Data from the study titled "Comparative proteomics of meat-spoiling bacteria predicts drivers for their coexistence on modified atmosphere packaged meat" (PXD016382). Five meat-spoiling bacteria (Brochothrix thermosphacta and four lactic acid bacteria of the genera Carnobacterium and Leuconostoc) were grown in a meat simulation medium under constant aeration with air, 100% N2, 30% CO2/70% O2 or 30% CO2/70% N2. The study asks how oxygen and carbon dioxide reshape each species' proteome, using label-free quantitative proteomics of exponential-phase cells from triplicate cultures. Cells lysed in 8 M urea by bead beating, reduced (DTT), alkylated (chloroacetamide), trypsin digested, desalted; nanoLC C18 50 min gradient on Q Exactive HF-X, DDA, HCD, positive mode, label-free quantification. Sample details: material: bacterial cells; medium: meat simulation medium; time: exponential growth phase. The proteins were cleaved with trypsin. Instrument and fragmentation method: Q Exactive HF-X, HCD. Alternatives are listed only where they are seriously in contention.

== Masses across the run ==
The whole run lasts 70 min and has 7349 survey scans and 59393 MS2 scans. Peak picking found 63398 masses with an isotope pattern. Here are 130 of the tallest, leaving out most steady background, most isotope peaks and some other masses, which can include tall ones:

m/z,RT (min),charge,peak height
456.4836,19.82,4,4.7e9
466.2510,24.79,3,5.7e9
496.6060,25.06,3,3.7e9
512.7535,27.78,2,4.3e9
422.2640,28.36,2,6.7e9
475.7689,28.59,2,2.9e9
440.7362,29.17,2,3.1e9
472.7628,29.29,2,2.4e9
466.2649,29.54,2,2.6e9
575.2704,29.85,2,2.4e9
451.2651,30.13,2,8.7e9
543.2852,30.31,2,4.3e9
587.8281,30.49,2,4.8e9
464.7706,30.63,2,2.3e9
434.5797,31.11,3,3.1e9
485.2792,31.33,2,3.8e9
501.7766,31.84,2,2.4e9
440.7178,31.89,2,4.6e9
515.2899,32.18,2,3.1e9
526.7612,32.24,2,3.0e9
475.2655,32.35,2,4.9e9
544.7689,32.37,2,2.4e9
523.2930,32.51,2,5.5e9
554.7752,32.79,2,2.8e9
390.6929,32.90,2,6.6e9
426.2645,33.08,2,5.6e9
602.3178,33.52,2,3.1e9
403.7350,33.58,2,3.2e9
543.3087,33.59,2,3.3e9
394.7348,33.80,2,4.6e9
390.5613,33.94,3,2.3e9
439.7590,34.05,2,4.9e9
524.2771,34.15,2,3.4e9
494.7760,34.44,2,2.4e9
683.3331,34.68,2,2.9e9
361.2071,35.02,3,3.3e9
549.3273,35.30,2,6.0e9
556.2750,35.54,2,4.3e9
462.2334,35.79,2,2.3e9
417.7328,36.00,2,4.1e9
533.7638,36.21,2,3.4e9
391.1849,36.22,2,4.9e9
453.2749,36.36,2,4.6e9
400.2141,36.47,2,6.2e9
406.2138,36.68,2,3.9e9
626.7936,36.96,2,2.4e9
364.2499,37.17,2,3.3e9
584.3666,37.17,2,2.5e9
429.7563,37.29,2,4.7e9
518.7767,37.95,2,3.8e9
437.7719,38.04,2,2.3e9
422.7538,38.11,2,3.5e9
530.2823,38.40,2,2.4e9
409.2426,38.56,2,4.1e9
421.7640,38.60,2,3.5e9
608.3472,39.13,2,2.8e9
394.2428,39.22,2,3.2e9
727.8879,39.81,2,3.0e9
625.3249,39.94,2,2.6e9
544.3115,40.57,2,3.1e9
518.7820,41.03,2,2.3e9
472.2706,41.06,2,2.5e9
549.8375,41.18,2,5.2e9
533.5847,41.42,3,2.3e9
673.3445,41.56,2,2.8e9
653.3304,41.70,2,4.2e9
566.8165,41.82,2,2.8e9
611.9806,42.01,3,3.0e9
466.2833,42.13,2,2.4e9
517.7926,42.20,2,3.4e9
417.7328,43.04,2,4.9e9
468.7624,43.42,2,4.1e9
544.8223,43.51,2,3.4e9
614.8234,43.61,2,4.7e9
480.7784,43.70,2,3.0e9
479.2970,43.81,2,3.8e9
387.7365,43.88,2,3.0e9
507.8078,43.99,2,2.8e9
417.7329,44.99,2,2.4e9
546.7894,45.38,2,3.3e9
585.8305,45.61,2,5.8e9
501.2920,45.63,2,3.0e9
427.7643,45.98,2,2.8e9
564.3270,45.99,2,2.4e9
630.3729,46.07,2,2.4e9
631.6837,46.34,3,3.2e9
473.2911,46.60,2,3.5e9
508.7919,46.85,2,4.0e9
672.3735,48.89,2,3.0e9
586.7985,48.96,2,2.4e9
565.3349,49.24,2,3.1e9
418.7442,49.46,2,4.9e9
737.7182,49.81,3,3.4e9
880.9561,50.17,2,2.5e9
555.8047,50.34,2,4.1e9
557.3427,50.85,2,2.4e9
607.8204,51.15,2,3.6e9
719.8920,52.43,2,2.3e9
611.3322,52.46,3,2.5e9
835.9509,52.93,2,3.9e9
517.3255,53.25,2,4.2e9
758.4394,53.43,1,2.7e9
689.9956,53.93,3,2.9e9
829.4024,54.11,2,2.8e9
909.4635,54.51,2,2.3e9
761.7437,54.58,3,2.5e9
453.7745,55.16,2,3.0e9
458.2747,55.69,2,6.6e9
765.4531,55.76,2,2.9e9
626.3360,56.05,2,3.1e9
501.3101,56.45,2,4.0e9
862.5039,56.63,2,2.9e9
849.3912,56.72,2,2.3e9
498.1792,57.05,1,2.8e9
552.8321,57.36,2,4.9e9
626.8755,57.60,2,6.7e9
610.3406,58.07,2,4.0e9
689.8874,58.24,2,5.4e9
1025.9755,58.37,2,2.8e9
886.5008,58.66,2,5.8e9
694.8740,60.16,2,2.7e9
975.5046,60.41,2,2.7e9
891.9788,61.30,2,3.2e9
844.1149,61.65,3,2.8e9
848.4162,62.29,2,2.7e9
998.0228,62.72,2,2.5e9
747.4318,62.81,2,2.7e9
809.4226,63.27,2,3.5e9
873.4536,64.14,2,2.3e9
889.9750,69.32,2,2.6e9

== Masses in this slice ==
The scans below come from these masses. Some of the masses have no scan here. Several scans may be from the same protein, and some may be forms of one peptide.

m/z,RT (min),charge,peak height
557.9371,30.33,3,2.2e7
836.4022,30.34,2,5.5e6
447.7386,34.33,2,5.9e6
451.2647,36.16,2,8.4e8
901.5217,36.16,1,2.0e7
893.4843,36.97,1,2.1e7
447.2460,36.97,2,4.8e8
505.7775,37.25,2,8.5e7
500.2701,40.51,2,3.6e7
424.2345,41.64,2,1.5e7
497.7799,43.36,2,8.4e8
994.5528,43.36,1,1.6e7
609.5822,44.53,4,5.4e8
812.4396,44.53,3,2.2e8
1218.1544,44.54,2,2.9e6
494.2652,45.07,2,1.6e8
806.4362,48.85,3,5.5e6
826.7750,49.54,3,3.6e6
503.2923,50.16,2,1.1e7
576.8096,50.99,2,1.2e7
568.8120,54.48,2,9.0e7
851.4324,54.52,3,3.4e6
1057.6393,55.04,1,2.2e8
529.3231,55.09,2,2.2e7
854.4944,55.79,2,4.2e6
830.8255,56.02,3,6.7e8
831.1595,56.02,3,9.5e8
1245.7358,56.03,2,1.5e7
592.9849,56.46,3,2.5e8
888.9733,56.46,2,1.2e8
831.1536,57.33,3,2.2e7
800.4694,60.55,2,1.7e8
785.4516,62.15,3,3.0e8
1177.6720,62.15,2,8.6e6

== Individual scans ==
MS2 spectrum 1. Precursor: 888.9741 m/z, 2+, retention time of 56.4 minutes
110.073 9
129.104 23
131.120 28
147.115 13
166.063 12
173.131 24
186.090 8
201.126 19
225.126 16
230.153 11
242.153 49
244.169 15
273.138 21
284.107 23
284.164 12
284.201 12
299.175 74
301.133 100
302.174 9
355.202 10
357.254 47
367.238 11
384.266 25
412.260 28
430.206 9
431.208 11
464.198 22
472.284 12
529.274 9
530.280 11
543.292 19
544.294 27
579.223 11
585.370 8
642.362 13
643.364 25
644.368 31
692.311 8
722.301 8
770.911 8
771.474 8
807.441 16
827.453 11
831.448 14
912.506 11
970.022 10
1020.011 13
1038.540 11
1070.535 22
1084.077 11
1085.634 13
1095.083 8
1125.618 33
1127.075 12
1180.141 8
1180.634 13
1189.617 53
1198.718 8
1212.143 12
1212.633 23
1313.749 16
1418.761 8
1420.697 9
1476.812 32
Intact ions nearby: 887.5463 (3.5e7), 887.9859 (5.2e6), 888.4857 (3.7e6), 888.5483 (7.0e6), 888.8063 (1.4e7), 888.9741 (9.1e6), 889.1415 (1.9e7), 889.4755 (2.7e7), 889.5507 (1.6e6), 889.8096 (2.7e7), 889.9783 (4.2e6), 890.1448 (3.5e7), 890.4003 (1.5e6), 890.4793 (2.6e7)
Likeliest peptide: YHYDLSNLSVIDPLK
How sure: very strong, 99%
Next best: n/a
From: Phosphate acetyltransferase (pta, A0A9Q3XW24)
Ion assignments:
y1+ 147.115
y3+ 357.254
y4+ 472.284
y5+ 585.370
y7+ 771.474
y10+ 1085.634
y11+ 1198.718
y12+ 1313.749
y13+ 1476.812
y14++ 807.441
b2+ 301.133
b3+ 464.198
b4+ 579.223
b5+ 692.311
b12+ 1420.697
y1-H2O+ 129.104
a2+ 273.138
immonium H 110.073

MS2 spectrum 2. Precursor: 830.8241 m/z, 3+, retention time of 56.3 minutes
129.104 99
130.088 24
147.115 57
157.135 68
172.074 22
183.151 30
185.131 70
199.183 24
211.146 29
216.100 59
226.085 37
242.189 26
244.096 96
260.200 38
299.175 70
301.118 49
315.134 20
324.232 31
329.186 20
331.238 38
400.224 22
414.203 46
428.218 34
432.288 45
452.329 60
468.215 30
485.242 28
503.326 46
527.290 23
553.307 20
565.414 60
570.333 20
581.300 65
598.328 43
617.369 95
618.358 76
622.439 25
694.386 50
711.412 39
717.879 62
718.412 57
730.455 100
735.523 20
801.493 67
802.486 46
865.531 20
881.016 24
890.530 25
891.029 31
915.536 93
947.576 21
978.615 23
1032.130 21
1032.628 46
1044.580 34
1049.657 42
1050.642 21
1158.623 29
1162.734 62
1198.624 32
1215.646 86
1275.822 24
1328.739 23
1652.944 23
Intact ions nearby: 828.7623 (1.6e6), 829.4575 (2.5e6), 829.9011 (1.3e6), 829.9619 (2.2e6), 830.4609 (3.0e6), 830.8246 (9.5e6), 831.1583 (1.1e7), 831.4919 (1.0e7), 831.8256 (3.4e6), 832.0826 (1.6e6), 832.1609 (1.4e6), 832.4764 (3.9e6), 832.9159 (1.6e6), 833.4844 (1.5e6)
Likeliest peptide: LANEGLIKPILLGNENAINATAIK
How sure: very strong, 99%
Next best: n/a
From: Phosphate acetyltransferase (pta, A0A9Q3XW24)
Ion assignments:
y1+ 147.115
y2+ 260.200
y3+ 331.238
y4+ 432.288
y5+ 503.326
y6+ 617.369
y7+ 730.455
y8+ 801.493
y9+ 915.536
y10+ 1044.580
y11+ 1158.623
y12+ 1215.646
y13+ 1328.739
y17++ 890.530
y20++ 1032.130
b2+ 185.131
b3+ 299.175
b4+ 428.218
b5+ 485.242
b6+ 598.328
b7+ 711.412
b10+ 1049.657
b11+ 1162.734
b12+ 1275.822
b17++ 881.016
y1-H2O+ 129.104
y1-NH3+ 130.088
y2-H2O+ 242.189
y12-NH3+ 1198.624
b5-NH3+ 468.215
b6-NH3+ 581.300
b7-NH3+ 694.386
b10-NH3+ 1032.628
a2+ 157.135
a4+ 400.224
a6+ 570.333
internal GN 172.074
internal PI-CO 183.151
internal PI 211.146
internal NE-CO 216.100
internal NE-H2O 226.085
internal NE 244.096
internal NEG 301.118
internal ANE 315.134
internal PIL 324.232
internal NEGL 414.203
internal LIKP 452.329
y17++ 13C 891.029

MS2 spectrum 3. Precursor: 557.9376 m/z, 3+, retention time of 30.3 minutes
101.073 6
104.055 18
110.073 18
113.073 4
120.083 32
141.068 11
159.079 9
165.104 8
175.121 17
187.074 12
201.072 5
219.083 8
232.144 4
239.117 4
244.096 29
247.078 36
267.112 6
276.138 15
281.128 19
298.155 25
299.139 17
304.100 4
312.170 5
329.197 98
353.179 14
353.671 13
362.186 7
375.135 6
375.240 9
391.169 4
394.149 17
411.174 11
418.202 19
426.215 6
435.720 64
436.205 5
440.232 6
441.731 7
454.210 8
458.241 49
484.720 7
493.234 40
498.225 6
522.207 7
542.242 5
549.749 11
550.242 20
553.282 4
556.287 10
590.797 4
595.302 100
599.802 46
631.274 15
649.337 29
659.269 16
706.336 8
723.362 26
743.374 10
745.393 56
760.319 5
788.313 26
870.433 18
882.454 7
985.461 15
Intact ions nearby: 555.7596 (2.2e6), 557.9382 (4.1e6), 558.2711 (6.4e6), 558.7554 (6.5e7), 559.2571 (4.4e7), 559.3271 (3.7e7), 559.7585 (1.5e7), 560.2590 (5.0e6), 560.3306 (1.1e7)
Likeliest peptide: ADGMVSGATHPTGDTVR
How sure: very strong, 99%
Next best: n/a
From: Phosphate acetyltransferase (pta, A0A9Q3XW24)
Ion assignments:
y1+ 175.121
y3+ 375.240
y7+ 745.393
y8+ 882.454
y8++ 441.731
y11++ 556.287
y12++ 599.802
y13++ 649.337
y15++ 743.374
b2+ 187.074
b3+ 244.096
b4+ 375.135
y12-H2O++ 590.797
a2+ 159.079
internal DGM 304.100
immonium M 104.055
immonium H 110.073

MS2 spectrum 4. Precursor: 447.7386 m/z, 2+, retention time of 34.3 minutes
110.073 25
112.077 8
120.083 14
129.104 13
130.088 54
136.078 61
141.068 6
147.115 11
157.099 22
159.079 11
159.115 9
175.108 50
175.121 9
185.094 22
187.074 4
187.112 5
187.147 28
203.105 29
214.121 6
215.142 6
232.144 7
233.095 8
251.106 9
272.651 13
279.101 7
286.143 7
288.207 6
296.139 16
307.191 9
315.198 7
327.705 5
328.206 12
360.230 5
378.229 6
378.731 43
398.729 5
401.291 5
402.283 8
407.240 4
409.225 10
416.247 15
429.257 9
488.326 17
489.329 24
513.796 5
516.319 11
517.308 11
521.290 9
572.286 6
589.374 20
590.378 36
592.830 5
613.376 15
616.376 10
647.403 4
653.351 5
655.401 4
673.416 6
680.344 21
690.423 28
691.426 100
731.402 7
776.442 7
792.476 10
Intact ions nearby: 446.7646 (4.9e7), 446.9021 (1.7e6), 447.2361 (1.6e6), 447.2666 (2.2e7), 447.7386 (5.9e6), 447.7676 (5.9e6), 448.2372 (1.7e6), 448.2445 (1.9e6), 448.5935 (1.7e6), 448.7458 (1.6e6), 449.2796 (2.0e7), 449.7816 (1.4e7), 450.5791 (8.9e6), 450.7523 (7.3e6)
Likeliest peptide: YDVN(deam)ALAK
How sure: moderate, 65%
Next best: something else (very weak, 35%)
From: Phosphate acetyltransferase (pta, A0A9Q3XW24), if the peptide is right
Ion assignments:
y1+ 147.115
y5+ 517.308
y6+ 616.376
y7+ 731.402
b2+ 279.101
y1-H2O+ 129.104
y1-NH3+ 130.088
a2+ 251.106
immonium Y 136.078

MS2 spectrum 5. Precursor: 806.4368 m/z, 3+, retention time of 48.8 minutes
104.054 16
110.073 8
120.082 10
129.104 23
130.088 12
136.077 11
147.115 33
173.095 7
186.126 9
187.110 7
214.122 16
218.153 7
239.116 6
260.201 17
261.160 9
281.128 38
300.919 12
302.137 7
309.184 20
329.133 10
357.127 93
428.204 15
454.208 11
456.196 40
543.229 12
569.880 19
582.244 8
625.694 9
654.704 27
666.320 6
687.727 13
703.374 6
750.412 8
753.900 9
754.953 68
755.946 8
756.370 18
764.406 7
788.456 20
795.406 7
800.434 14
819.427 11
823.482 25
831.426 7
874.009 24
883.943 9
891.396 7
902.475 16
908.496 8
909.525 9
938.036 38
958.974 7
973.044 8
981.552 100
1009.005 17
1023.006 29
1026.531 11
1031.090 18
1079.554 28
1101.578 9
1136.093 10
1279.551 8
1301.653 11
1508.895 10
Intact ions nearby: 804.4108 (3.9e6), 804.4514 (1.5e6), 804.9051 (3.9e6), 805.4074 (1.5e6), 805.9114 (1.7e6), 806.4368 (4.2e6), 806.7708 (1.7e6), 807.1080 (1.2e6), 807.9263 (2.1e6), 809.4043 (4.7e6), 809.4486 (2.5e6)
Likeliest peptide: AD(-h2o)GMVSGATHPTGDTVRPALQIIK
How sure: strong, 85%
Next best: something else (very weak, 15%)
From: Phosphate acetyltransferase (pta, A0A9Q3XW24)
Ion assignments:
y1+ 147.115
y2+ 260.201
y10++ 569.880
y14+ 1508.895
y14++ 754.953
y15++ 823.482
y16++ 874.009
y17++ 909.525
y18++ 938.036
y19++ 981.552
y20++ 1031.090
y22+++ 750.412
b4+ 357.127
b5+ 456.196
b6+ 543.229
b14+ 1279.551
b20++ 958.974
b21++ 1023.006
b22++ 1079.554
b23++ 1136.093
y1-H2O+ 129.104
y1-NH3+ 130.088
y19-NH3++ 973.044
b7-H2O+ 582.244
b10-H2O+ 891.396
a4+ 329.133
a5+ 428.204
p-H2O+++ 800.434
internal AT 173.095
internal VS 187.110
internal TH 239.116
immonium M 104.054
immonium H 110.073

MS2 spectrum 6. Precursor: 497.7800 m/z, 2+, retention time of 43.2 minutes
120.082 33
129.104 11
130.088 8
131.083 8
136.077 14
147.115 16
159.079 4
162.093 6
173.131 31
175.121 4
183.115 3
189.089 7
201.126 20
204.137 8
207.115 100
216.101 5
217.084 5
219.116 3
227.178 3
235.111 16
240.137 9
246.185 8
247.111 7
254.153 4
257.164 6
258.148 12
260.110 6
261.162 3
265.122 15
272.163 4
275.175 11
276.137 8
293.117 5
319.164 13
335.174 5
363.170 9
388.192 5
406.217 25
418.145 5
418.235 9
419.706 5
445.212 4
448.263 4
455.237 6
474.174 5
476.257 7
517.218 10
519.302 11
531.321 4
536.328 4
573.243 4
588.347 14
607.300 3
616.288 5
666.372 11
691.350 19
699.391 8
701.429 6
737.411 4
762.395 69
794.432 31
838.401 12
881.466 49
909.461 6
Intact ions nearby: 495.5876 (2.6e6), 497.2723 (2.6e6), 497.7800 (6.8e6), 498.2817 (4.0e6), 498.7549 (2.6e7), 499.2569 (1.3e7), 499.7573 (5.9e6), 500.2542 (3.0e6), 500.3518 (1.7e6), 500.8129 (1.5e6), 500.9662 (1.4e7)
Likeliest peptide: ISGAFIMQK
How sure: very strong, 99%
Next best: n/a
From: Phosphate acetyltransferase (pta, A0A9Q3XW24)
Ion assignments:
y1+ 147.115
y2+ 275.175
y3+ 406.217
y4+ 519.302
y5+ 666.372
y6+ 737.411
y7+ 794.432
y8+ 881.466
b2+ 201.126
b3+ 258.148
b5+ 476.257
y1-H2O+ 129.104
y1-NH3+ 130.088
y2-H2O+ 257.164
b2-H2O+ 183.115
b3-H2O+ 240.137
a2+ 173.131
a5+ 448.263
internal SGA 216.101
internal GAF 276.137
internal SGAF 363.170
immonium F 120.082

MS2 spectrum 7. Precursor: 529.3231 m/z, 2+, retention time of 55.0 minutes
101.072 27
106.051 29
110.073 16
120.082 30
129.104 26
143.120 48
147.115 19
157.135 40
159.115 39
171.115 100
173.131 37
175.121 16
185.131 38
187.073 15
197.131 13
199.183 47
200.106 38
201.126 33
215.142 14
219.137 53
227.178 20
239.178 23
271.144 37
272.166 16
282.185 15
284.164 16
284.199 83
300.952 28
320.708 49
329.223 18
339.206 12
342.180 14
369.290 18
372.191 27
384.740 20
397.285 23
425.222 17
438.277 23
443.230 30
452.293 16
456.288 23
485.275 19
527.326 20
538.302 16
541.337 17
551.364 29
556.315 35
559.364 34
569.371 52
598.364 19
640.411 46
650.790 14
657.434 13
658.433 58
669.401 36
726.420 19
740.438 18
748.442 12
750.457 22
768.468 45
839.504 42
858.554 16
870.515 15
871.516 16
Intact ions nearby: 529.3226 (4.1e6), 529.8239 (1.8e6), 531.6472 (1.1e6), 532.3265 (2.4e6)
Likeliest peptide: VAIITAAQALS
How sure: very strong, 99%
Next best: n/a
From: Phosphate acetyltransferase (pta, A0A9Q3XW24)
Ion assignments:
y1+ 106.051
y2+ 219.137
b2+ 171.115
b3+ 284.199
b4+ 397.285
b6+ 569.371
b7+ 640.411
b8+ 768.468
b9+ 839.504
y2-H2O+ 201.126
y3-H2O+ 272.166
b6-H2O+ 551.364
b8-H2O+ 750.457
a2+ 143.120
a4+ 369.290
internal AAQ 271.144
internal AAQA 342.180
internal TAAQ 372.191
immonium Q 101.072

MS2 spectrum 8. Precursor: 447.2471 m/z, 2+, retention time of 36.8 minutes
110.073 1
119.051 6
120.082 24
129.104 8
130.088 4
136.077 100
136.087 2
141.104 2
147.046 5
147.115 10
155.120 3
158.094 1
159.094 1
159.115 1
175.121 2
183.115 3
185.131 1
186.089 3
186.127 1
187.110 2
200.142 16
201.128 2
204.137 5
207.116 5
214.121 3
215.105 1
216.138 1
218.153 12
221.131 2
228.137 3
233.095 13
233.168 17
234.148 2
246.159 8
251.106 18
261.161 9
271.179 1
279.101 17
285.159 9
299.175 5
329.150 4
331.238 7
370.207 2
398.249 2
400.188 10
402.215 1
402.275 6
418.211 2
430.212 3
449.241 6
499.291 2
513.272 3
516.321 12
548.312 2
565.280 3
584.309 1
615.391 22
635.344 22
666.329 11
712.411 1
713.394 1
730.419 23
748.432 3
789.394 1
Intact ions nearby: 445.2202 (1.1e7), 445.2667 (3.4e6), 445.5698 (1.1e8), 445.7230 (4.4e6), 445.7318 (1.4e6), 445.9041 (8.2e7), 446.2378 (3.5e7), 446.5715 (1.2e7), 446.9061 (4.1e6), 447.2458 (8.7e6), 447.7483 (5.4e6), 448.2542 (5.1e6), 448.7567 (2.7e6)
Likeliest peptide: YDVNALAK
How sure: very strong, 99%
Next best: n/a
From: Phosphate acetyltransferase (pta, A0A9Q3XW24)
Ion assignments:
y1+ 147.115
y2+ 218.153
y3+ 331.238
y4+ 402.275
y5+ 516.321
y6+ 615.391
y7+ 730.419
b2+ 279.101
y1-H2O+ 129.104
y1-NH3+ 130.088
y2-H2O+ 200.142
y2-NH3+ 201.128
y5-NH3+ 499.291
y7-H2O+ 712.411
y7-NH3+ 713.394
a2+ 251.106
internal NA-CO 158.094
internal AL 185.131
internal NA 186.089
internal VN-CO 186.127
internal DV-CO 187.110
internal VN 214.121
internal DV 215.105
internal VNA 285.159
internal NAL 299.175
internal DVN 329.150
internal DVNA 400.188
immonium Y 136.077

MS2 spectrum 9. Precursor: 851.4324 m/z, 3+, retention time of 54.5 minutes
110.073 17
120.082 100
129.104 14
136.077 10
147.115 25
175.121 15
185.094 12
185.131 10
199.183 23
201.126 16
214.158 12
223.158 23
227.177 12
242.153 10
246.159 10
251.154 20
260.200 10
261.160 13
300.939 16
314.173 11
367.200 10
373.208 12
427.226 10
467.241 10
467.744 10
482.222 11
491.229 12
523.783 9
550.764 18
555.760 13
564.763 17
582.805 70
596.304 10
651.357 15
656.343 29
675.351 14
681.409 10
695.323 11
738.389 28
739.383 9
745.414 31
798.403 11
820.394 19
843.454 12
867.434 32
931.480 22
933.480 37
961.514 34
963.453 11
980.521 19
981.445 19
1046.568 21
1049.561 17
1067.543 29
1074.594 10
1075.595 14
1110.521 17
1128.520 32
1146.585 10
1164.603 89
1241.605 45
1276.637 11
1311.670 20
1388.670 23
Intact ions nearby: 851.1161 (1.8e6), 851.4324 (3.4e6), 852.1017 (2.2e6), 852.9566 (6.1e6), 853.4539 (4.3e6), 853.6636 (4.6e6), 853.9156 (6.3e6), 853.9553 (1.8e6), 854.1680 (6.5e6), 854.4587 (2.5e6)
Likeliest peptide: ESNVAGHANTFIFPSLESGNIGYK
How sure: very strong, 98%
Next best: n/a
From: Phosphate acetyltransferase (pta, A0A9Q3XW24)
Ion assignments:
y1+ 147.115
y3+ 367.200
y6+ 651.357
y7+ 738.389
y8+ 867.434
y9+ 980.521
y10+ 1067.543
y11+ 1164.603
y11++ 582.805
y12+ 1311.670
y12++ 656.343
b7+ 695.323
b10+ 981.445
b10++ 491.229
b11+ 1128.520
b11++ 564.763
b12+ 1241.605
b13+ 1388.670
y1-H2O+ 129.104
y11-H2O+ 1146.585
b10-H2O+ 963.453
b10-H2O++ 482.222
b11-H2O+ 1110.521
b11-H2O++ 555.760
p++ 1276.637
internal PS 185.094
internal SL 201.126
internal PSLE 427.226
immonium H 110.073
immonium F 120.082
immonium Y 136.077

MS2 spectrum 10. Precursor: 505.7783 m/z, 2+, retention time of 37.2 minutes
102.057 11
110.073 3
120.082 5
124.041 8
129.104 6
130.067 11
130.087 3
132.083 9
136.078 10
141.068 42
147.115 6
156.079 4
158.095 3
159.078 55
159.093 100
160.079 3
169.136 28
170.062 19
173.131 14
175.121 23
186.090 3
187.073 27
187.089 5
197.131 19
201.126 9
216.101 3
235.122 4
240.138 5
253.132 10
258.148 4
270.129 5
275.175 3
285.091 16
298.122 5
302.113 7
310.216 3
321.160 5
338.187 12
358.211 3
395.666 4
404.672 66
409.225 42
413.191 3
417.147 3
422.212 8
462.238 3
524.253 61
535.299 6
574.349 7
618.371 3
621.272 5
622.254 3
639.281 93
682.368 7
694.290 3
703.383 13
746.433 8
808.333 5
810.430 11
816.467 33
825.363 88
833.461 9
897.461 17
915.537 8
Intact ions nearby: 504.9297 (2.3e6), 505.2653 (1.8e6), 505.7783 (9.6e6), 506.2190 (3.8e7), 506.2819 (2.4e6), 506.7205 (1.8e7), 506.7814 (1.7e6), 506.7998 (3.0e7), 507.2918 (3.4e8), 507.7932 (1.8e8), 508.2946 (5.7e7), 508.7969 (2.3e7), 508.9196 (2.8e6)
Relative to scan 6, the neutral mass is about 16.00 Da heavier. The peaks in common include scan 6's b2+, b3+, y1+ and y2+. Moved by the same mass: that scan's y3+ to 422.212, y4+ to 535.299, y5+ to 682.368, y7+ to 810.430, y8+ to 897.461.
Likeliest peptide: ISGAFIM(ox)QK
How sure: strong, 90%
Next best: n/a
From: Phosphate acetyltransferase (pta, A0A9Q3XW24)
Ion assignments:
y1+ 147.115
y2+ 275.175
y3+ 422.212
y4+ 535.299
y5+ 682.368
y7+ 810.430
y8+ 897.461
b2+ 201.126
b3+ 258.148
y1-H2O+ 129.104
y1-NH3+ 130.087
y3-CH4SO+ 358.211
y5-CH4SO+ 618.371
y7-CH4SO+ 746.433
y8-CH4SO+ 833.461
b3-H2O+ 240.138
a2+ 173.131
immonium F 120.082
Further peaks fit a co-eluting peptide: GEWDDAYR/2 at m/z 506.22, with y1+ 175.121, b2+ 187.073, y2+ 338.187, y3+ 409.225, y4+ 524.253, y5+ 639.281, y6+ 825.363

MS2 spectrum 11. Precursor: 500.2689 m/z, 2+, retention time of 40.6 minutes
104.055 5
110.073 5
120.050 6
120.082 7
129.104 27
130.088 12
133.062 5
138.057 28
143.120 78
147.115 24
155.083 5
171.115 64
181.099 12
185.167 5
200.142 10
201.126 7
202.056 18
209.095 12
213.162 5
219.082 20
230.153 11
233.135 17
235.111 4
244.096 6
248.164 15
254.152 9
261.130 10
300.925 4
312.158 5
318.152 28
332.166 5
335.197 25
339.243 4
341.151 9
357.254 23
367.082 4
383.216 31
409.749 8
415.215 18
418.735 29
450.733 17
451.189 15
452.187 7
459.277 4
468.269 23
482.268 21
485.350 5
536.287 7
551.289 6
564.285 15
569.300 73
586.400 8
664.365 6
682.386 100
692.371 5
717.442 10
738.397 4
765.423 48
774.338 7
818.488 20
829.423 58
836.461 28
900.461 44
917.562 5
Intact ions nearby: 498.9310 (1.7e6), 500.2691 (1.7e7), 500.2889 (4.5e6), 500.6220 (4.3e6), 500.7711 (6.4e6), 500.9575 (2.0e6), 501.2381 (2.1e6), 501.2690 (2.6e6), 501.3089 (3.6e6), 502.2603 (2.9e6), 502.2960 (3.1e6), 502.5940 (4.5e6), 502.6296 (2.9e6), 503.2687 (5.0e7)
Likeliest peptide: VAM(ox)LSFSTK
How sure: very strong, 99%
Next best: n/a
From: Phosphate acetyltransferase (pta, A0A9Q3XW24)
Ion assignments:
y1+ 147.115
y2+ 248.164
y3+ 335.197
y4+ 482.268
y5+ 569.300
y6+ 682.386
y7+ 829.423
y7++ 415.215
y8+ 900.461
y8++ 450.733
b2+ 171.115
b3+ 318.152
y1-H2O+ 129.104
y1-NH3+ 130.088
y2-H2O+ 230.153
y5-H2O+ 551.289
y7-CH4SO+ 765.423
y7-CH4SO++ 383.216
y8-CH4SO+ 836.461
y8-CH4SO++ 418.735
b3-CH4SO+ 254.152
a2+ 143.120
p-CH4SO++ 468.269
internal LS 201.126
internal AM(ox) 219.082
internal M(ox)L-CO 233.135
internal SF 235.111
internal M(ox)L 261.130
internal AM(ox)L 332.166
immonium M 104.055
immonium F 120.082
Further peaks fit a co-eluting peptide: QPDQIVTMTKPLK/3 at m/z 500.29, with b3+ 341.151, y3+ 357.254, y4+ 485.350, y5+ 586.400, y6+ 717.442, y7+ 818.488, y8+ 917.562

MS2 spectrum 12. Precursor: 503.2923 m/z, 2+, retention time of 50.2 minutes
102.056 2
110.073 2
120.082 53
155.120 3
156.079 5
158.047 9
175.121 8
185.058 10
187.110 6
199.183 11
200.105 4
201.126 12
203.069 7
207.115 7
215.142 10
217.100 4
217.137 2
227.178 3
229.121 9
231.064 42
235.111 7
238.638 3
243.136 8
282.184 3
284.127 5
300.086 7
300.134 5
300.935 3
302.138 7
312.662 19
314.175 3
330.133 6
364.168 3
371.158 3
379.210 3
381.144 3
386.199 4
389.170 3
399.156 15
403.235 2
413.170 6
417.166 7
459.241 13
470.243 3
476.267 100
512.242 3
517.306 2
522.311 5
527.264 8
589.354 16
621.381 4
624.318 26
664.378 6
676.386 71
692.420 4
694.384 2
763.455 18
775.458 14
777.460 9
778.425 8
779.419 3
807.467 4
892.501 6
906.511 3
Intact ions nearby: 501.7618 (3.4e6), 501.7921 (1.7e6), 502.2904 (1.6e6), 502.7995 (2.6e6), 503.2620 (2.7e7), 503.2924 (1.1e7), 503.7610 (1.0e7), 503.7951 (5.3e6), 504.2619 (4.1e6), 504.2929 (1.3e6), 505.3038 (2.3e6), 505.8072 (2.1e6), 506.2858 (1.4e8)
Likeliest peptide: VELFEQLK
How sure: strong, 90%
Next best: n/a
From: Phosphate acetyltransferase (pta, A0A9Q3XW24)
Ion assignments:
y4+ 517.306
y5+ 664.378
y6+ 777.460
y7+ 906.511
b2+ 229.121
a2+ 201.126
immonium E 102.056
immonium F 120.082

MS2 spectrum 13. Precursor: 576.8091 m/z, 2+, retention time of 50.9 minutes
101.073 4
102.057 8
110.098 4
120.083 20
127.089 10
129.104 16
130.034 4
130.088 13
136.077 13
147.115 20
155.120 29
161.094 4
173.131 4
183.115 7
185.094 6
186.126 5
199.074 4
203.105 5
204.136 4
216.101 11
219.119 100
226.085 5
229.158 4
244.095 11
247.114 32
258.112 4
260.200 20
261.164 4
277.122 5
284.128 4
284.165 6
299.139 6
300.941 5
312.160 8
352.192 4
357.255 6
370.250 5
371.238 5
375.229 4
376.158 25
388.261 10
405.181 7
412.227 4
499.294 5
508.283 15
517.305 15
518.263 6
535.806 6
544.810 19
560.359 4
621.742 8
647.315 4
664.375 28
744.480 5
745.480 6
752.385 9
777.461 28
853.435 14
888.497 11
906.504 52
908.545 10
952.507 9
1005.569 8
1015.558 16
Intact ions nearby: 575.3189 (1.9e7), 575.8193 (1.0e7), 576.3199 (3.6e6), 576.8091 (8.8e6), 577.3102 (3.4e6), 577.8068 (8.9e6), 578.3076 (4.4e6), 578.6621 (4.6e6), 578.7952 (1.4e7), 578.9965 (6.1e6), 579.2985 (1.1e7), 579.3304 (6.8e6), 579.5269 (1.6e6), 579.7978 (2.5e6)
Compared with scan 12, this peptide measures about 147.03 Da heavier. Shared peaks include that scan's y4+, y5+, y6+ and y7+. Moved by the same mass: scan 12's b2+ to 376.158 (b3+ here).
Likeliest peptide: M(ox)VELFEQLK
How sure: very strong, 99%
Next best: n/a
From: Phosphate acetyltransferase (pta, A0A9Q3XW24)
Ion assignments:
y1+ 147.115
y2+ 260.200
y3+ 388.261
y4+ 517.305
y5+ 664.375
y6+ 777.461
y7+ 906.504
y8+ 1005.569
b2+ 247.114
b3+ 376.158
y1-H2O+ 129.104
y1-NH3+ 130.088
y3-H2O+ 370.250
y4-H2O+ 499.294
y7-H2O+ 888.497
b2-CH4SO+ 183.115
b3-CH4SO+ 312.160
a2+ 219.119
p-CH4SO++ 544.810
internal EQ 258.112
internal LF 261.164
internal FE 277.122
internal FEQ 405.181
immonium Q 101.073
immonium E 102.057
immonium F 120.083

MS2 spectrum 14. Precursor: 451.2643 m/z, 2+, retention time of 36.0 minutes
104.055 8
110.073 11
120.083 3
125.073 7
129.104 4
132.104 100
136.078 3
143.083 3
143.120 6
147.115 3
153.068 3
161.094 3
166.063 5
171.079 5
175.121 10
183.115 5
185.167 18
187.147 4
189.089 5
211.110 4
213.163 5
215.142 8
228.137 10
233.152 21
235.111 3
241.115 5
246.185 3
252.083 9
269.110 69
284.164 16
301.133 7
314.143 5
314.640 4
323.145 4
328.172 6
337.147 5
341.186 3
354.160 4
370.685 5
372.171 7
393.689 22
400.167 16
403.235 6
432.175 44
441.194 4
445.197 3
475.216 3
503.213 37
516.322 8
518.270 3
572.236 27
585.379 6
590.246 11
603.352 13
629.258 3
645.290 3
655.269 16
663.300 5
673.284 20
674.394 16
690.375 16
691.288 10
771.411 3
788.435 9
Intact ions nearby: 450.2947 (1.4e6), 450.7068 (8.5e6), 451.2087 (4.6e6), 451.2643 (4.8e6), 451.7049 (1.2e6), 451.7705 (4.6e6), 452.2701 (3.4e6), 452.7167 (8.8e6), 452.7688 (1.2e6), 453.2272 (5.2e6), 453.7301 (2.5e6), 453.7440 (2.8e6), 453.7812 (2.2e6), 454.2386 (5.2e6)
Likeliest peptide: LNASLVER
How sure: strong, 90%
Next best: n/a
From: Phosphate acetyltransferase (pta, A0A9Q3XW24)
Ion assignments:
y1+ 175.121
y3+ 403.235
y4+ 516.322
y5+ 603.352
y6+ 674.394
y7+ 788.435
b2+ 228.137
y7-NH3+ 771.411
b2-NH3+ 211.110

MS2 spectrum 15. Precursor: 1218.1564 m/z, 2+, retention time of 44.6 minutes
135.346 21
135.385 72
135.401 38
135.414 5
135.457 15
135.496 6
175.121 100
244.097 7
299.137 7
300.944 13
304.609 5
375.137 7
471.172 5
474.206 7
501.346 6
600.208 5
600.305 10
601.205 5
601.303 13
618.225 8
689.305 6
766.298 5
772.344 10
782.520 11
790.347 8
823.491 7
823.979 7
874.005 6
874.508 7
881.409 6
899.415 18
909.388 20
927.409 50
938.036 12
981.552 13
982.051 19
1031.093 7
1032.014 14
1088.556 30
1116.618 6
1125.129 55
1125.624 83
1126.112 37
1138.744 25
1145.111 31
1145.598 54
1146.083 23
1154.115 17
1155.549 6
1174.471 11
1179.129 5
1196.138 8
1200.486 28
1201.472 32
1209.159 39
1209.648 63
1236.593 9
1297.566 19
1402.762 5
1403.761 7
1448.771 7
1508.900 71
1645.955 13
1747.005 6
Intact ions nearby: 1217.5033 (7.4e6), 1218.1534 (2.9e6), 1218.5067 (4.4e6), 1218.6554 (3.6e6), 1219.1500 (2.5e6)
Compared with scan 5, this peptide measures about 18.01 Da heavier. Recurring here: scan 5's y14+, y15++, y16++, y18++, y19++ and y20++. Moved by the same mass, divided by the ion's charge: that scan's b4+ to 375.137, b5+ to 474.206, b14+ to 1297.566, b21++ to 1032.014, b22++ to 1088.556.
Likeliest peptide: ADGMVSGATHPTGDTVRPALQIIK
How sure: very strong, 99%
Next best: n/a
From: Phosphate acetyltransferase (pta, A0A9Q3XW24)
Ion assignments:
y4+ 501.346
y7+ 782.520
y10+ 1138.744
y14+ 1508.900
y15+ 1645.955
y15++ 823.491
y16+ 1747.005
y16++ 874.005
y18++ 938.036
y19++ 981.552
y20++ 1031.093
y22++ 1125.129
b3+ 244.097
b4+ 375.137
b5+ 474.206
b8+ 689.305
b9+ 790.347
b10+ 927.409
b14+ 1297.566
b21++ 1032.014
b22++ 1088.556
b23++ 1145.111
y22-NH3++ 1116.618
b9-H2O+ 772.344
b10-H2O+ 909.388
a10+ 899.415
p-H2O++ 1209.159
p-NH3++ 1209.648
y16++ 13C 874.508
y19++ 13C 982.051
y22++ 13C 1125.624

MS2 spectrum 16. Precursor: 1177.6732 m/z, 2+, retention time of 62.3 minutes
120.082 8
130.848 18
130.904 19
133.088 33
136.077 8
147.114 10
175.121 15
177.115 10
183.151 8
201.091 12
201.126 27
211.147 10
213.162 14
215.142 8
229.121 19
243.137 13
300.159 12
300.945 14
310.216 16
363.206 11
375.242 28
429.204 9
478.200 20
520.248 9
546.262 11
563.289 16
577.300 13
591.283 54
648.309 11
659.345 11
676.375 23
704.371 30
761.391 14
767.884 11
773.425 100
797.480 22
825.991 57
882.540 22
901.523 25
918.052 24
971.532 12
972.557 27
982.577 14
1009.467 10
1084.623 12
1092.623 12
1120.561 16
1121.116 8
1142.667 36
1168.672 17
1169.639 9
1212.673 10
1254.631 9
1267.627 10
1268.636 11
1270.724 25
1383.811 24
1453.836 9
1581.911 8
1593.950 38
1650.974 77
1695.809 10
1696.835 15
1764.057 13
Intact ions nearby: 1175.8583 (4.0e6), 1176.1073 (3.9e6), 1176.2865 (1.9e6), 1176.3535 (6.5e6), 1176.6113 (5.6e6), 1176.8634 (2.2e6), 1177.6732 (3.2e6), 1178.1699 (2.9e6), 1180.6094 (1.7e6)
Likeliest peptide: LGGYEAIGPILQGLAKPVSDLSR
How sure: very strong, 99%
Next best: n/a
From: Phosphate acetyltransferase (pta, A0A9Q3XW24)
Ion assignments:
y1+ 175.121
y3+ 375.242
y5+ 577.300
y6+ 676.375
y7+ 773.425
y8+ 901.523
y9+ 972.557
y11+ 1142.667
y12+ 1270.724
y13+ 1383.811
y15+ 1593.950
y15++ 797.480
y16+ 1650.974
y16++ 825.991
y17+ 1764.057
y17++ 882.540
y18++ 918.052
y19++ 982.577
y21++ 1092.623
y22++ 1121.116
b5+ 520.248
b6+ 591.283
b7+ 704.371
b8+ 761.391
b10+ 971.532
b11+ 1084.623
b12+ 1212.673
b15+ 1453.836
b16+ 1581.911
y6-NH3+ 659.345
a6+ 563.289
p-H2O++ 1168.672
internal PI-CO 183.151
internal EA 201.091
internal LS 201.126
internal PI 211.147
internal DL 229.121
immonium Y 136.077

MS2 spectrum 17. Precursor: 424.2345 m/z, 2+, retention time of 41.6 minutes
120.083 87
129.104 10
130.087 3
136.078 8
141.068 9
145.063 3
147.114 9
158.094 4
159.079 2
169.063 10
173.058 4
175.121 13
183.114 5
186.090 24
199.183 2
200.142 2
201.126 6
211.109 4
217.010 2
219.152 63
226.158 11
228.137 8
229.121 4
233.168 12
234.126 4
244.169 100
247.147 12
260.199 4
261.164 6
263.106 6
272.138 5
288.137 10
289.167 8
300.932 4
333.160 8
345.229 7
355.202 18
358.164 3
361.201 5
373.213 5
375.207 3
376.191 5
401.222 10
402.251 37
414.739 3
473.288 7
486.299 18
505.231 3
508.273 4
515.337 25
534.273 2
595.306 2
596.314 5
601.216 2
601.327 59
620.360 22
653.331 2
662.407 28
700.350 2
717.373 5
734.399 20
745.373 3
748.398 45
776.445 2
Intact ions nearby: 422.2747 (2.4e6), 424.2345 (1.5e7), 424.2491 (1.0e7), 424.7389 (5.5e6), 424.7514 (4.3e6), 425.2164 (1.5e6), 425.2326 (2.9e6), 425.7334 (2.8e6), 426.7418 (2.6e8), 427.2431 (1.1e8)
Likeliest peptide: VFDIEPK
How sure: strong, 90%
Next best: n/a
From: Phosphate acetyltransferase (pta, A0A9Q3XW24)
Ion assignments:
y1+ 147.114
y2+ 244.169
y3+ 373.213
y4+ 486.299
y5+ 601.327
y6+ 748.398
b2+ 247.147
y1-H2O+ 129.104
y1-NH3+ 130.087
y2-H2O+ 226.158
y3-H2O+ 355.202
a2+ 219.152
internal DI-CO 201.126
internal DI 229.121
internal FD 263.106
internal DIE 358.164
internal FDI 376.191
immonium F 120.083

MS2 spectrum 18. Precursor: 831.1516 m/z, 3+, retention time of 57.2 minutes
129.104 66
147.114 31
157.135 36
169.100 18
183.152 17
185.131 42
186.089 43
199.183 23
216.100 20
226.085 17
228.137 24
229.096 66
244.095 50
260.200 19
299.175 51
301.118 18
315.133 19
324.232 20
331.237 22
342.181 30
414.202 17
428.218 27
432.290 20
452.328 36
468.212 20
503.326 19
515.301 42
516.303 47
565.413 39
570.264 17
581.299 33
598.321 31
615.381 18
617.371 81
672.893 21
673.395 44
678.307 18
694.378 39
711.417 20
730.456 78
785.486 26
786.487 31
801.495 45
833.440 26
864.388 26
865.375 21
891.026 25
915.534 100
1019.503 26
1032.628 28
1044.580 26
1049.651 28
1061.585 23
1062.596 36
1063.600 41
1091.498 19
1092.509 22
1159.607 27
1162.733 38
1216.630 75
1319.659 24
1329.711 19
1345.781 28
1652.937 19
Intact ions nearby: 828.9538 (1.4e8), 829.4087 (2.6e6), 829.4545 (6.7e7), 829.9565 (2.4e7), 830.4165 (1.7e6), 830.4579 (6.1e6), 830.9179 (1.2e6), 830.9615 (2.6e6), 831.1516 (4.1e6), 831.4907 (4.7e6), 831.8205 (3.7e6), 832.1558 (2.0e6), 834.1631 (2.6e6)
Relative to scan 2, this peptide measures about 0.98 Da heavier. Recurring here: scan 2's y3+, y4+, y5+, y6+, y7+, y8+, y9+ and y10+. Moved by the same mass, divided by the ion's charge: scan 2's y11+ to 1159.607, y12+ to 1216.630, y13+ to 1329.711, y17++ to 891.026.
Likeliest peptide: LANEGLIKPILLGN(deam)ENAINATAIK
How sure: very strong, 99%
Next best: n/a
From: Phosphate acetyltransferase (pta, A0A9Q3XW24)
Ion assignments:
y1+ 147.114
y2+ 260.200
y3+ 331.237
y4+ 432.290
y5+ 503.326
y6+ 617.371
y7+ 730.456
y8+ 801.495
y9+ 915.534
y10+ 1044.580
y11+ 1159.607
y12+ 1216.630
y13+ 1329.711
y16+ 1652.937
y17++ 891.026
b2+ 185.131
b3+ 299.175
b4+ 428.218
b6+ 598.321
b7+ 711.417
b10+ 1049.651
b11+ 1162.733
y1-H2O+ 129.104
b5-NH3+ 468.212
b6-NH3+ 581.299
b7-NH3+ 694.378
b10-NH3+ 1032.628
a2+ 157.135
internal AN 186.089
internal NE-CO 216.100
internal NE-H2O 226.085
internal IN 228.137
internal NE 244.095
internal NEG 301.118
internal ANE 315.133
internal PIL 324.232
internal NEGL 414.202
internal LIKP 452.328

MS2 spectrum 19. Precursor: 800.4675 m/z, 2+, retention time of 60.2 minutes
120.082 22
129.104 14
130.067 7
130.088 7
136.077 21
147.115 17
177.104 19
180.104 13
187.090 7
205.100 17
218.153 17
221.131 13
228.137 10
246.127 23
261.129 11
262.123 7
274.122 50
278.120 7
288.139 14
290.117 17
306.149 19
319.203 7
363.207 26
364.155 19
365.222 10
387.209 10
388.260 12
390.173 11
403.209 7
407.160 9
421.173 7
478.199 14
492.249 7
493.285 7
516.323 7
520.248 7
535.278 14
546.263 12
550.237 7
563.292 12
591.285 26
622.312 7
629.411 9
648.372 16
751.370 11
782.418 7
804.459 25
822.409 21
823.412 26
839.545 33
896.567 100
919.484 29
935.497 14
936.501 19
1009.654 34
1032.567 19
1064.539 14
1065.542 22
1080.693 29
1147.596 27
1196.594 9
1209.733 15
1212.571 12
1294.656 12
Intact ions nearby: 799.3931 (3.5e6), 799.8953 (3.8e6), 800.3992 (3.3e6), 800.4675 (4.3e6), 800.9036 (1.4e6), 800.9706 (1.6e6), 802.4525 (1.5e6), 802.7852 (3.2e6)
Compared with scan 16, this peptide measures about 754.41 Da lighter. Shared peaks include scan 16's b5+ and b6+. Shifted by that mass: scan 16's y8+ to 147.115 (y1+ here), y9+ to 218.153 (y2+ here), y11+ to 388.260 (y4+ here), y12+ to 516.323 (y5+ here), y13+ to 629.411 (y6+ here).
Likeliest peptide: LGGYEAIGPILQGLAK
How sure: very strong, 99%
Next best: n/a
From: Phosphate acetyltransferase (pta, A0A9Q3XW24)
Ion assignments:
y1+ 147.115
y2+ 218.153
y4+ 388.260
y5+ 516.323
y6+ 629.411
y8+ 839.545
y9+ 896.567
y10+ 1009.654
y11+ 1080.693
y12+ 1209.733
b3+ 228.137
b5+ 520.248
b6+ 591.285
y1-H2O+ 129.104
y1-NH3+ 130.088
a5+ 492.249
a6+ 563.292
internal YEA 364.155
internal GGYE 407.160
immonium Y 136.077

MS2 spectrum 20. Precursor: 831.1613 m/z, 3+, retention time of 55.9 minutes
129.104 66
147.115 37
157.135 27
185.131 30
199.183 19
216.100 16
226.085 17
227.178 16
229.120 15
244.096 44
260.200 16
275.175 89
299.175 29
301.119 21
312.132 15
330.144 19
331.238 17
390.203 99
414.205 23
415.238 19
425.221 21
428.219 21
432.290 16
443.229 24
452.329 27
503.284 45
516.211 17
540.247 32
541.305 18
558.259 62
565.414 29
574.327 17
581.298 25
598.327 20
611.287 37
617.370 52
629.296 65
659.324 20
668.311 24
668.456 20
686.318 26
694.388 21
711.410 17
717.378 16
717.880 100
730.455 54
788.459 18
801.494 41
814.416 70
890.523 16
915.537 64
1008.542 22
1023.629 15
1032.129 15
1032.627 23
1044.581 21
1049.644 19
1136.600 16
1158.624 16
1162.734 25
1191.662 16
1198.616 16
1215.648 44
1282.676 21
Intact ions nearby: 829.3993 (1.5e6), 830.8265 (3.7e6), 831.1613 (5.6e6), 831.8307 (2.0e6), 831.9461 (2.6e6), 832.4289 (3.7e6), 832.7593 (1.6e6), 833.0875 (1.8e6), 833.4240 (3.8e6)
Likeliest peptide: LANEGLIKPILLGNENAINATAIK isolated at M+1
How sure: very strong, 99%
Next best: n/a
From: Phosphate acetyltransferase (pta, A0A9Q3XW24)
Ion assignments:
y1+ 147.115
y2+ 260.200
y3+ 331.238
y4+ 432.290
y6+ 617.370
y7+ 730.455
y8+ 801.494
y9+ 915.537
y10+ 1044.581
y11+ 1158.624
y12+ 1215.648
y17++ 890.523
y20++ 1032.129
b2+ 185.131
b3+ 299.175
b4+ 428.219
b6+ 598.327
b7+ 711.410
b10+ 1049.644
b11+ 1162.734
y1-H2O+ 129.104
y12-NH3+ 1198.616
b6-NH3+ 581.298
b7-NH3+ 694.388
b10-NH3+ 1032.627
a2+ 157.135
internal NEG 301.119
internal NEGL 414.205
internal LIKP 452.329

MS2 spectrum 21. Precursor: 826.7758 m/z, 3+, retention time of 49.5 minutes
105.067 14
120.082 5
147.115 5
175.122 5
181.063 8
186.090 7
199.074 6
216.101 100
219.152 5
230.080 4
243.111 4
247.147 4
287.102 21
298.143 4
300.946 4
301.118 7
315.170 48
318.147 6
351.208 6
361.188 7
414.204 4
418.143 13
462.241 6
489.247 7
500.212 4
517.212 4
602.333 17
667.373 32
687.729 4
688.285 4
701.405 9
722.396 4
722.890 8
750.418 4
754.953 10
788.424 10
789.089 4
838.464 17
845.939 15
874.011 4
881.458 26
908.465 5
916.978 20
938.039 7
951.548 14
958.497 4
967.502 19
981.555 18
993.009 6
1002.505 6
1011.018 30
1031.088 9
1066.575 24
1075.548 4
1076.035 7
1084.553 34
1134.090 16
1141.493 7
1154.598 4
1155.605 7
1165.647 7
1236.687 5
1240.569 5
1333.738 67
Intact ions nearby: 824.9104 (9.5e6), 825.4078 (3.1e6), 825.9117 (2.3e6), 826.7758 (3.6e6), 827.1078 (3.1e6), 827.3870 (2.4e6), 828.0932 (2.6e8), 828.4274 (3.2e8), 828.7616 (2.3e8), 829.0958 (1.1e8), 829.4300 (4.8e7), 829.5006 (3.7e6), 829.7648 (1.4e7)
Likeliest peptide: (carb)-ADGMVSGATHPTGDTVRPALQIIK
How sure: weak, 40%
Next best: something else (weak, 60%)
From: Phosphate acetyltransferase (pta, A0A9Q3XW24), if the peptide is right
Ion assignments:
y1+ 147.115
y14++ 754.953
y16++ 874.011
y18++ 938.039
y19++ 981.555
y20++ 1031.088
y22+++ 750.418
b2+ 230.080
b3+ 287.102
b4+ 418.143
b5+ 517.212

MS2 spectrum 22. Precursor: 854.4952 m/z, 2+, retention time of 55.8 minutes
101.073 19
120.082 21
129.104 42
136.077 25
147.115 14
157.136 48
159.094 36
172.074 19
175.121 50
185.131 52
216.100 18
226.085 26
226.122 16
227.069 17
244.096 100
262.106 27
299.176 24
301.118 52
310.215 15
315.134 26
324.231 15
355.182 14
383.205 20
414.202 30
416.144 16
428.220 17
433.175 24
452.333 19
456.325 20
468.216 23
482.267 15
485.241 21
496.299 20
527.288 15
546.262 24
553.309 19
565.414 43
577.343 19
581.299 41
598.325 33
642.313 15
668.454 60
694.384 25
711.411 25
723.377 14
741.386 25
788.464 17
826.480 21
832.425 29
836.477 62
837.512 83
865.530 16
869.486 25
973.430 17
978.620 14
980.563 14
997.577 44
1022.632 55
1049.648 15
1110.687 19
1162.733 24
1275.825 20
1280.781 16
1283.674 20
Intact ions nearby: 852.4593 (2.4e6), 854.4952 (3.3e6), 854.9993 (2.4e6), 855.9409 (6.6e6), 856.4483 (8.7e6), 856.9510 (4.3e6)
Relative to scan 2, this peptide measures about 782.47 Da lighter. Recurring here: that scan's b3+, b4+, b5+, b6+, b7+, b10+, b11+ and b12+. Shifted by that mass: that scan's y10+ to 262.106 (y2+ here), y12+ to 433.175 (y4+ here), y13+ to 546.262 (y5+ here).
Likeliest peptide: LANEGLIKPILLGNEN
How sure: very strong, 99%
Next best: n/a
From: Phosphate acetyltransferase (pta, A0A9Q3XW24)
Ion assignments:
y2+ 262.106
y4+ 433.175
y5+ 546.262
y8+ 869.486
y9+ 997.577
y12+ 1280.781
b2+ 185.131
b3+ 299.176
b4+ 428.220
b5+ 485.241
b6+ 598.325
b7+ 711.411
b10+ 1049.648
b11+ 1162.733
b12+ 1275.825
b15++ 788.464
y2-H2O+ 244.096
y4-NH3+ 416.144
y6-NH3+ 642.313
y9-NH3+ 980.563
b5-NH3+ 468.216
b6-NH3+ 581.299
b7-NH3+ 694.384
a2+ 157.136
internal NEG 301.118
internal ANE 315.134
internal PIL 324.231
internal NEGL 414.202

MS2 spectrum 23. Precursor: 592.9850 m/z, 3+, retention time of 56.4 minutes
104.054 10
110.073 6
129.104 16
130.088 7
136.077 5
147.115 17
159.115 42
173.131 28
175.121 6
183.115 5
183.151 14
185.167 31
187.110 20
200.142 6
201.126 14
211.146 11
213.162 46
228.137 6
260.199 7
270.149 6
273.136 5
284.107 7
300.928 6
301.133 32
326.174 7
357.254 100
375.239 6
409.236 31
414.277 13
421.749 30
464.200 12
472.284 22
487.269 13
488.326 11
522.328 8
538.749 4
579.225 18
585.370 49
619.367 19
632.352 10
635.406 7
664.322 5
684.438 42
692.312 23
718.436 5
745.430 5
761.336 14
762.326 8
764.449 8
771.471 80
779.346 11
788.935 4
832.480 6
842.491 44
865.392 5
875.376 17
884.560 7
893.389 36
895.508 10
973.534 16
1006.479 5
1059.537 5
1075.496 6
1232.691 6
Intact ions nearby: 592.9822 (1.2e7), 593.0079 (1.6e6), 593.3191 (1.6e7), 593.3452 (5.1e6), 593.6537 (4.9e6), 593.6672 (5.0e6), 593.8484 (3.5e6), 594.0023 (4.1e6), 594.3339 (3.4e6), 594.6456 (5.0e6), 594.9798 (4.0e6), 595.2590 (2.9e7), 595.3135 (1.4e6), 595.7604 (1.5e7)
The same neutral mass as scan 1, at another charge and at about the same time. The peaks in common include that scan's b3+, b4+, b5+, y1+, y3+, y4+, y5+ and y7+.
Likeliest peptide: YHYDLSNLSVIDPLK
How sure: very strong, 99%
Next best: n/a
From: Phosphate acetyltransferase (pta, A0A9Q3XW24)
Ion assignments:
y1+ 147.115
y2+ 260.199
y3+ 357.254
y4+ 472.284
y5+ 585.370
y6+ 684.438
y7+ 771.471
y8+ 884.560
b2+ 301.133
b3+ 464.200
b4+ 579.225
b5+ 692.312
b6+ 779.346
b7+ 893.389
b8+ 1006.479
y1-H2O+ 129.104
y1-NH3+ 130.088
b6-H2O+ 761.336
b7-H2O+ 875.376
b9-H2O+ 1075.496
b9-NH3++ 538.749
a2+ 273.136
a5+ 664.322
a7+ 865.392
internal SV-CO 159.115
internal PL-CO 183.151
internal VI-CO 185.167
internal SV 187.110
internal NL-CO 200.142
internal PL 211.146
internal VI 213.162
internal NL 228.137
internal IDP 326.174
immonium H 110.073
immonium Y 136.077
Further peaks fit a co-eluting peptide: SLTDKPFGVNVMLLSR/3 at m/z 593.00, with y1+ 175.121, b2+ 201.126, y3+ 375.239, y4+ 488.326, y5+ 619.367, y6+ 718.436, y7+ 832.480, y11+ 1232.691

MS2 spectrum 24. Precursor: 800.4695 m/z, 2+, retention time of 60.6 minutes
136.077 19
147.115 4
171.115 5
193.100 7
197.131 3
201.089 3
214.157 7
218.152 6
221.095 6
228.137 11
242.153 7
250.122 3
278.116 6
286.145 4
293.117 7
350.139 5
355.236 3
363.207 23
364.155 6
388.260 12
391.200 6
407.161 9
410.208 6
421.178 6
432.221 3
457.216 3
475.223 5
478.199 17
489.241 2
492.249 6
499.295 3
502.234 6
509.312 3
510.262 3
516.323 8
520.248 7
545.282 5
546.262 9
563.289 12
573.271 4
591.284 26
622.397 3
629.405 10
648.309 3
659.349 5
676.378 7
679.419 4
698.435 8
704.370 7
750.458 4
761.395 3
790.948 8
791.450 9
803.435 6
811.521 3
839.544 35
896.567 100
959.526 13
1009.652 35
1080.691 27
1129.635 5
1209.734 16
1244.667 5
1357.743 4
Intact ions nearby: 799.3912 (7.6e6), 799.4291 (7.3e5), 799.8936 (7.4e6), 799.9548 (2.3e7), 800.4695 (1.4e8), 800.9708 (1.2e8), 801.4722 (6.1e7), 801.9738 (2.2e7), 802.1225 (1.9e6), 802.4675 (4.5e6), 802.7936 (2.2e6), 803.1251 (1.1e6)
Same precursor as scan 19 and at about the same time. Shared peaks include scan 19's y4+, y5+, y6+, y8+, y9+, y10+, y11+ and y12+.
Likeliest peptide: LGGYEAIGPILQGLAK
How sure: very strong, 99%
Next best: n/a
From: Phosphate acetyltransferase (pta, A0A9Q3XW24)
Ion assignments:
y1+ 147.115
y2+ 218.152
y4+ 388.260
y5+ 516.323
y6+ 629.405
y8+ 839.544
y9+ 896.567
y10+ 1009.652
y11+ 1080.691
y12+ 1209.734
b2+ 171.115
b3+ 228.137
b4+ 391.200
b5+ 520.248
b6+ 591.284
b7+ 704.370
b8+ 761.395
y5-NH3+ 499.295
b5-H2O+ 502.234
b6-H2O+ 573.271
a4+ 363.207
a5+ 492.249
a6+ 563.289
a7+ 676.378
internal GY-CO 193.100
internal EA 201.089
internal LQ-CO 214.157
internal GY 221.095
internal LQ 242.153
internal GGY 278.116
internal YE 293.117
internal GYE 350.139
internal ILQ 355.236
internal YEA 364.155
internal GGYE 407.161
internal GYEA 421.178
internal PILQG 509.312
internal PILQGL 622.397
immonium Y 136.077

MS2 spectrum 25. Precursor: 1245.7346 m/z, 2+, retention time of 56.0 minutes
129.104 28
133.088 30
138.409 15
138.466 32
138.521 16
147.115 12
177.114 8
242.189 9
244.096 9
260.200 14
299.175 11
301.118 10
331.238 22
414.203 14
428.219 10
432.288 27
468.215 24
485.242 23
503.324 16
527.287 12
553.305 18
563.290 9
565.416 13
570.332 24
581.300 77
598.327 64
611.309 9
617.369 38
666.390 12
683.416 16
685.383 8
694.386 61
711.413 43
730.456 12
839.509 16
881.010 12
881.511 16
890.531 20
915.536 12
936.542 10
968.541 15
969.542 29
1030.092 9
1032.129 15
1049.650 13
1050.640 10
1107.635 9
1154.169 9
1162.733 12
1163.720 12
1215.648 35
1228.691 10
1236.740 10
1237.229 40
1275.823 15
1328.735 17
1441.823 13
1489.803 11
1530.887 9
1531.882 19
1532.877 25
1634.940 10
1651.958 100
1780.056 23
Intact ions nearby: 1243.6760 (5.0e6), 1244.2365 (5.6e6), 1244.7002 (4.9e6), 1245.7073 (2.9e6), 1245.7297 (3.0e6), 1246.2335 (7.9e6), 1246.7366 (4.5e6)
The same neutral mass as scan 2, in a different charge state and at about the same time. Recurring here: scan 2's y5+, y6+, y7+, y9+, y12+, y13+, y17++ and y20++.
Likeliest peptide: LANEGLIKPILLGNENAINATAIK
How sure: very strong, 99%
Next best: n/a
From: Phosphate acetyltransferase (pta, A0A9Q3XW24)
Ion assignments:
y1+ 147.115
y2+ 260.200
y3+ 331.238
y4+ 432.288
y5+ 503.324
y6+ 617.369
y7+ 730.456
y9+ 915.536
y12+ 1215.648
y13+ 1328.735
y14+ 1441.823
y16+ 1651.958
y17+ 1780.056
y17++ 890.531
y20++ 1032.129
b3+ 299.175
b4+ 428.219
b5+ 485.242
b6+ 598.327
b7+ 711.413
b8+ 839.509
b10+ 1049.650
b11+ 1162.733
b12+ 1275.823
b17++ 881.010
b20++ 1030.092
y1-H2O+ 129.104
y2-H2O+ 242.189
y16-NH3+ 1634.940
b5-NH3+ 468.215
b6-NH3+ 581.300
b7-NH3+ 694.386
a6+ 570.332
a7+ 683.416
p-NH3++ 1237.229
internal NE 244.096
internal NEG 301.118
internal NEGL 414.203
b17++ 13C 881.511

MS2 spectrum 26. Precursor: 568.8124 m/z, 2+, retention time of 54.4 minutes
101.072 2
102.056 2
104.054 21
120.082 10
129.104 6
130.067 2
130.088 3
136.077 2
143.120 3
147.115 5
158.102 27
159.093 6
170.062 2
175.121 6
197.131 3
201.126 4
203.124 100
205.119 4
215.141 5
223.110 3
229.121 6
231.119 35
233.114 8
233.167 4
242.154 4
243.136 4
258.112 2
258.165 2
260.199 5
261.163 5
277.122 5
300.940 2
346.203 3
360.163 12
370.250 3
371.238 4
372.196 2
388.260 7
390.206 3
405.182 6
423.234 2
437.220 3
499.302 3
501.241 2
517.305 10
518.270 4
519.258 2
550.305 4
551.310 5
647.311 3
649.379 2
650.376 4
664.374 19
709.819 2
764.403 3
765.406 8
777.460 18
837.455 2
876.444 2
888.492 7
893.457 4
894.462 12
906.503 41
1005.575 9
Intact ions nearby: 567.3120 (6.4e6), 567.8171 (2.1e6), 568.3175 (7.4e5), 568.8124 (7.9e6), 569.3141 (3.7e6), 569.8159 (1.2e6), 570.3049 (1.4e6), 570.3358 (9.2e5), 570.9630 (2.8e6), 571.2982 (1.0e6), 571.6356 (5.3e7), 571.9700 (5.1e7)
Relative to scan 13, the neutral mass is about 15.99 Da lighter. Shared peaks include scan 13's y1+, y2+, y3+, y4+, y5+, y6+, y7+ and y8+. Moved by the same mass: that scan's b2+ to 231.119, b3+ to 360.163.
Likeliest peptide: MVELFEQLK
How sure: very strong, 99%
Next best: n/a
From: Phosphate acetyltransferase (pta, A0A9Q3XW24)
Ion assignments:
y1+ 147.115
y2+ 260.199
y3+ 388.260
y4+ 517.305
y5+ 664.374
y6+ 777.460
y7+ 906.503
y8+ 1005.575
b2+ 231.119
b3+ 360.163
y1-H2O+ 129.104
y1-NH3+ 130.088
y3-H2O+ 370.250
y3-NH3+ 371.238
y7-H2O+ 888.492
a2+ 203.124
internal VE-CO 201.126
internal EL-CO 215.141
internal VE 229.121
internal LF-CO 233.167
internal QL 242.154
internal EL 243.136
internal EQ 258.112
internal LF 261.163
internal FE 277.122
internal ELF-H2O 372.196
internal ELF 390.206
internal FEQ 405.182
internal LFEQ 518.270
immonium Q 101.072
immonium E 102.056
immonium M 104.054
immonium F 120.082

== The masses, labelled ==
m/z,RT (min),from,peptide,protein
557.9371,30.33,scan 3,ADGMVSGATHPTGDTVR,pta
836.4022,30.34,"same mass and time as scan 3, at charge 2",ADGMVSGATHPTGDTVR,pta
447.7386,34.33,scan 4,YDVN(deam)ALAK (uncertain),"pta, if the peptide is right"
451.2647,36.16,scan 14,LNASLVER,pta
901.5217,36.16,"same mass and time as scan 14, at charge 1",LNASLVER,pta
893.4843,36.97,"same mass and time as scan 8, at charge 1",YDVNALAK,pta
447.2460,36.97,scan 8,YDVNALAK,pta
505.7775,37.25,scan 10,ISGAFIM(ox)QK,pta
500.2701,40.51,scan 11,VAM(ox)LSFSTK,pta
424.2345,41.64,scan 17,VFDIEPK,pta
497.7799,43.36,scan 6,ISGAFIMQK,pta
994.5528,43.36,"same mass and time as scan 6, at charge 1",ISGAFIMQK,pta
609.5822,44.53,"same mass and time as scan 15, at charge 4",ADGMVSGATHPTGDTVRPALQIIK,pta
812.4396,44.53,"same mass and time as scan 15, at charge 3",ADGMVSGATHPTGDTVRPALQIIK,pta
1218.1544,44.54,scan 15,ADGMVSGATHPTGDTVRPALQIIK,pta
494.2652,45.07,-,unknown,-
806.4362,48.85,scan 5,AD(-h2o)GMVSGATHPTGDTVRPALQIIK,pta
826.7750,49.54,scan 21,(carb)-ADGMVSGATHPTGDTVRPALQIIK (only a guess),"pta, if the peptide is right"
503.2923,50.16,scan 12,VELFEQLK,pta
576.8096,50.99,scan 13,M(ox)VELFEQLK,pta
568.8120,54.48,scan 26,MVELFEQLK,pta
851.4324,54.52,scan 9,ESNVAGHANTFIFPSLESGNIGYK,pta
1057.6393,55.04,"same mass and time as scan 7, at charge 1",VAIITAAQALS,pta
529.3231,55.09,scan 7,VAIITAAQALS,pta
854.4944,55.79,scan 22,LANEGLIKPILLGNEN,pta
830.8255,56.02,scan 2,LANEGLIKPILLGNENAINATAIK,pta
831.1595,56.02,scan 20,LANEGLIKPILLGNENAINATAIK isolated at M+1,pta
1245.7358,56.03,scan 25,LANEGLIKPILLGNENAINATAIK,pta
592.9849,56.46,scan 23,YHYDLSNLSVIDPLK,pta
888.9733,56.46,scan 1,YHYDLSNLSVIDPLK,pta
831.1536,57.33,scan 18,LANEGLIKPILLGN(deam)ENAINATAIK,pta
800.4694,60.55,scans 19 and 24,LGGYEAIGPILQGLAK,pta
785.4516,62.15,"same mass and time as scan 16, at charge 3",LGGYEAIGPILQGLAKPVSDLSR,pta
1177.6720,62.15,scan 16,LGGYEAIGPILQGLAKPVSDLSR,pta

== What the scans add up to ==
- Scans 1, 2, 3, 5, 6, 7, 8, 9, 10, 11, 12, 13, 14, 15, 16, 17, 18, 19, 20, 22, 23, 24, 25 and 26: 16 peptides of Phosphate acetyltransferase (pta, A0A9Q3XW24). These scans cover residues 1-9, 36-90, 120-143, 151-159, 193-208, 258-281, 286-308 and 318-328 of its 328 residues. Scans 4 and 21 may belong here too.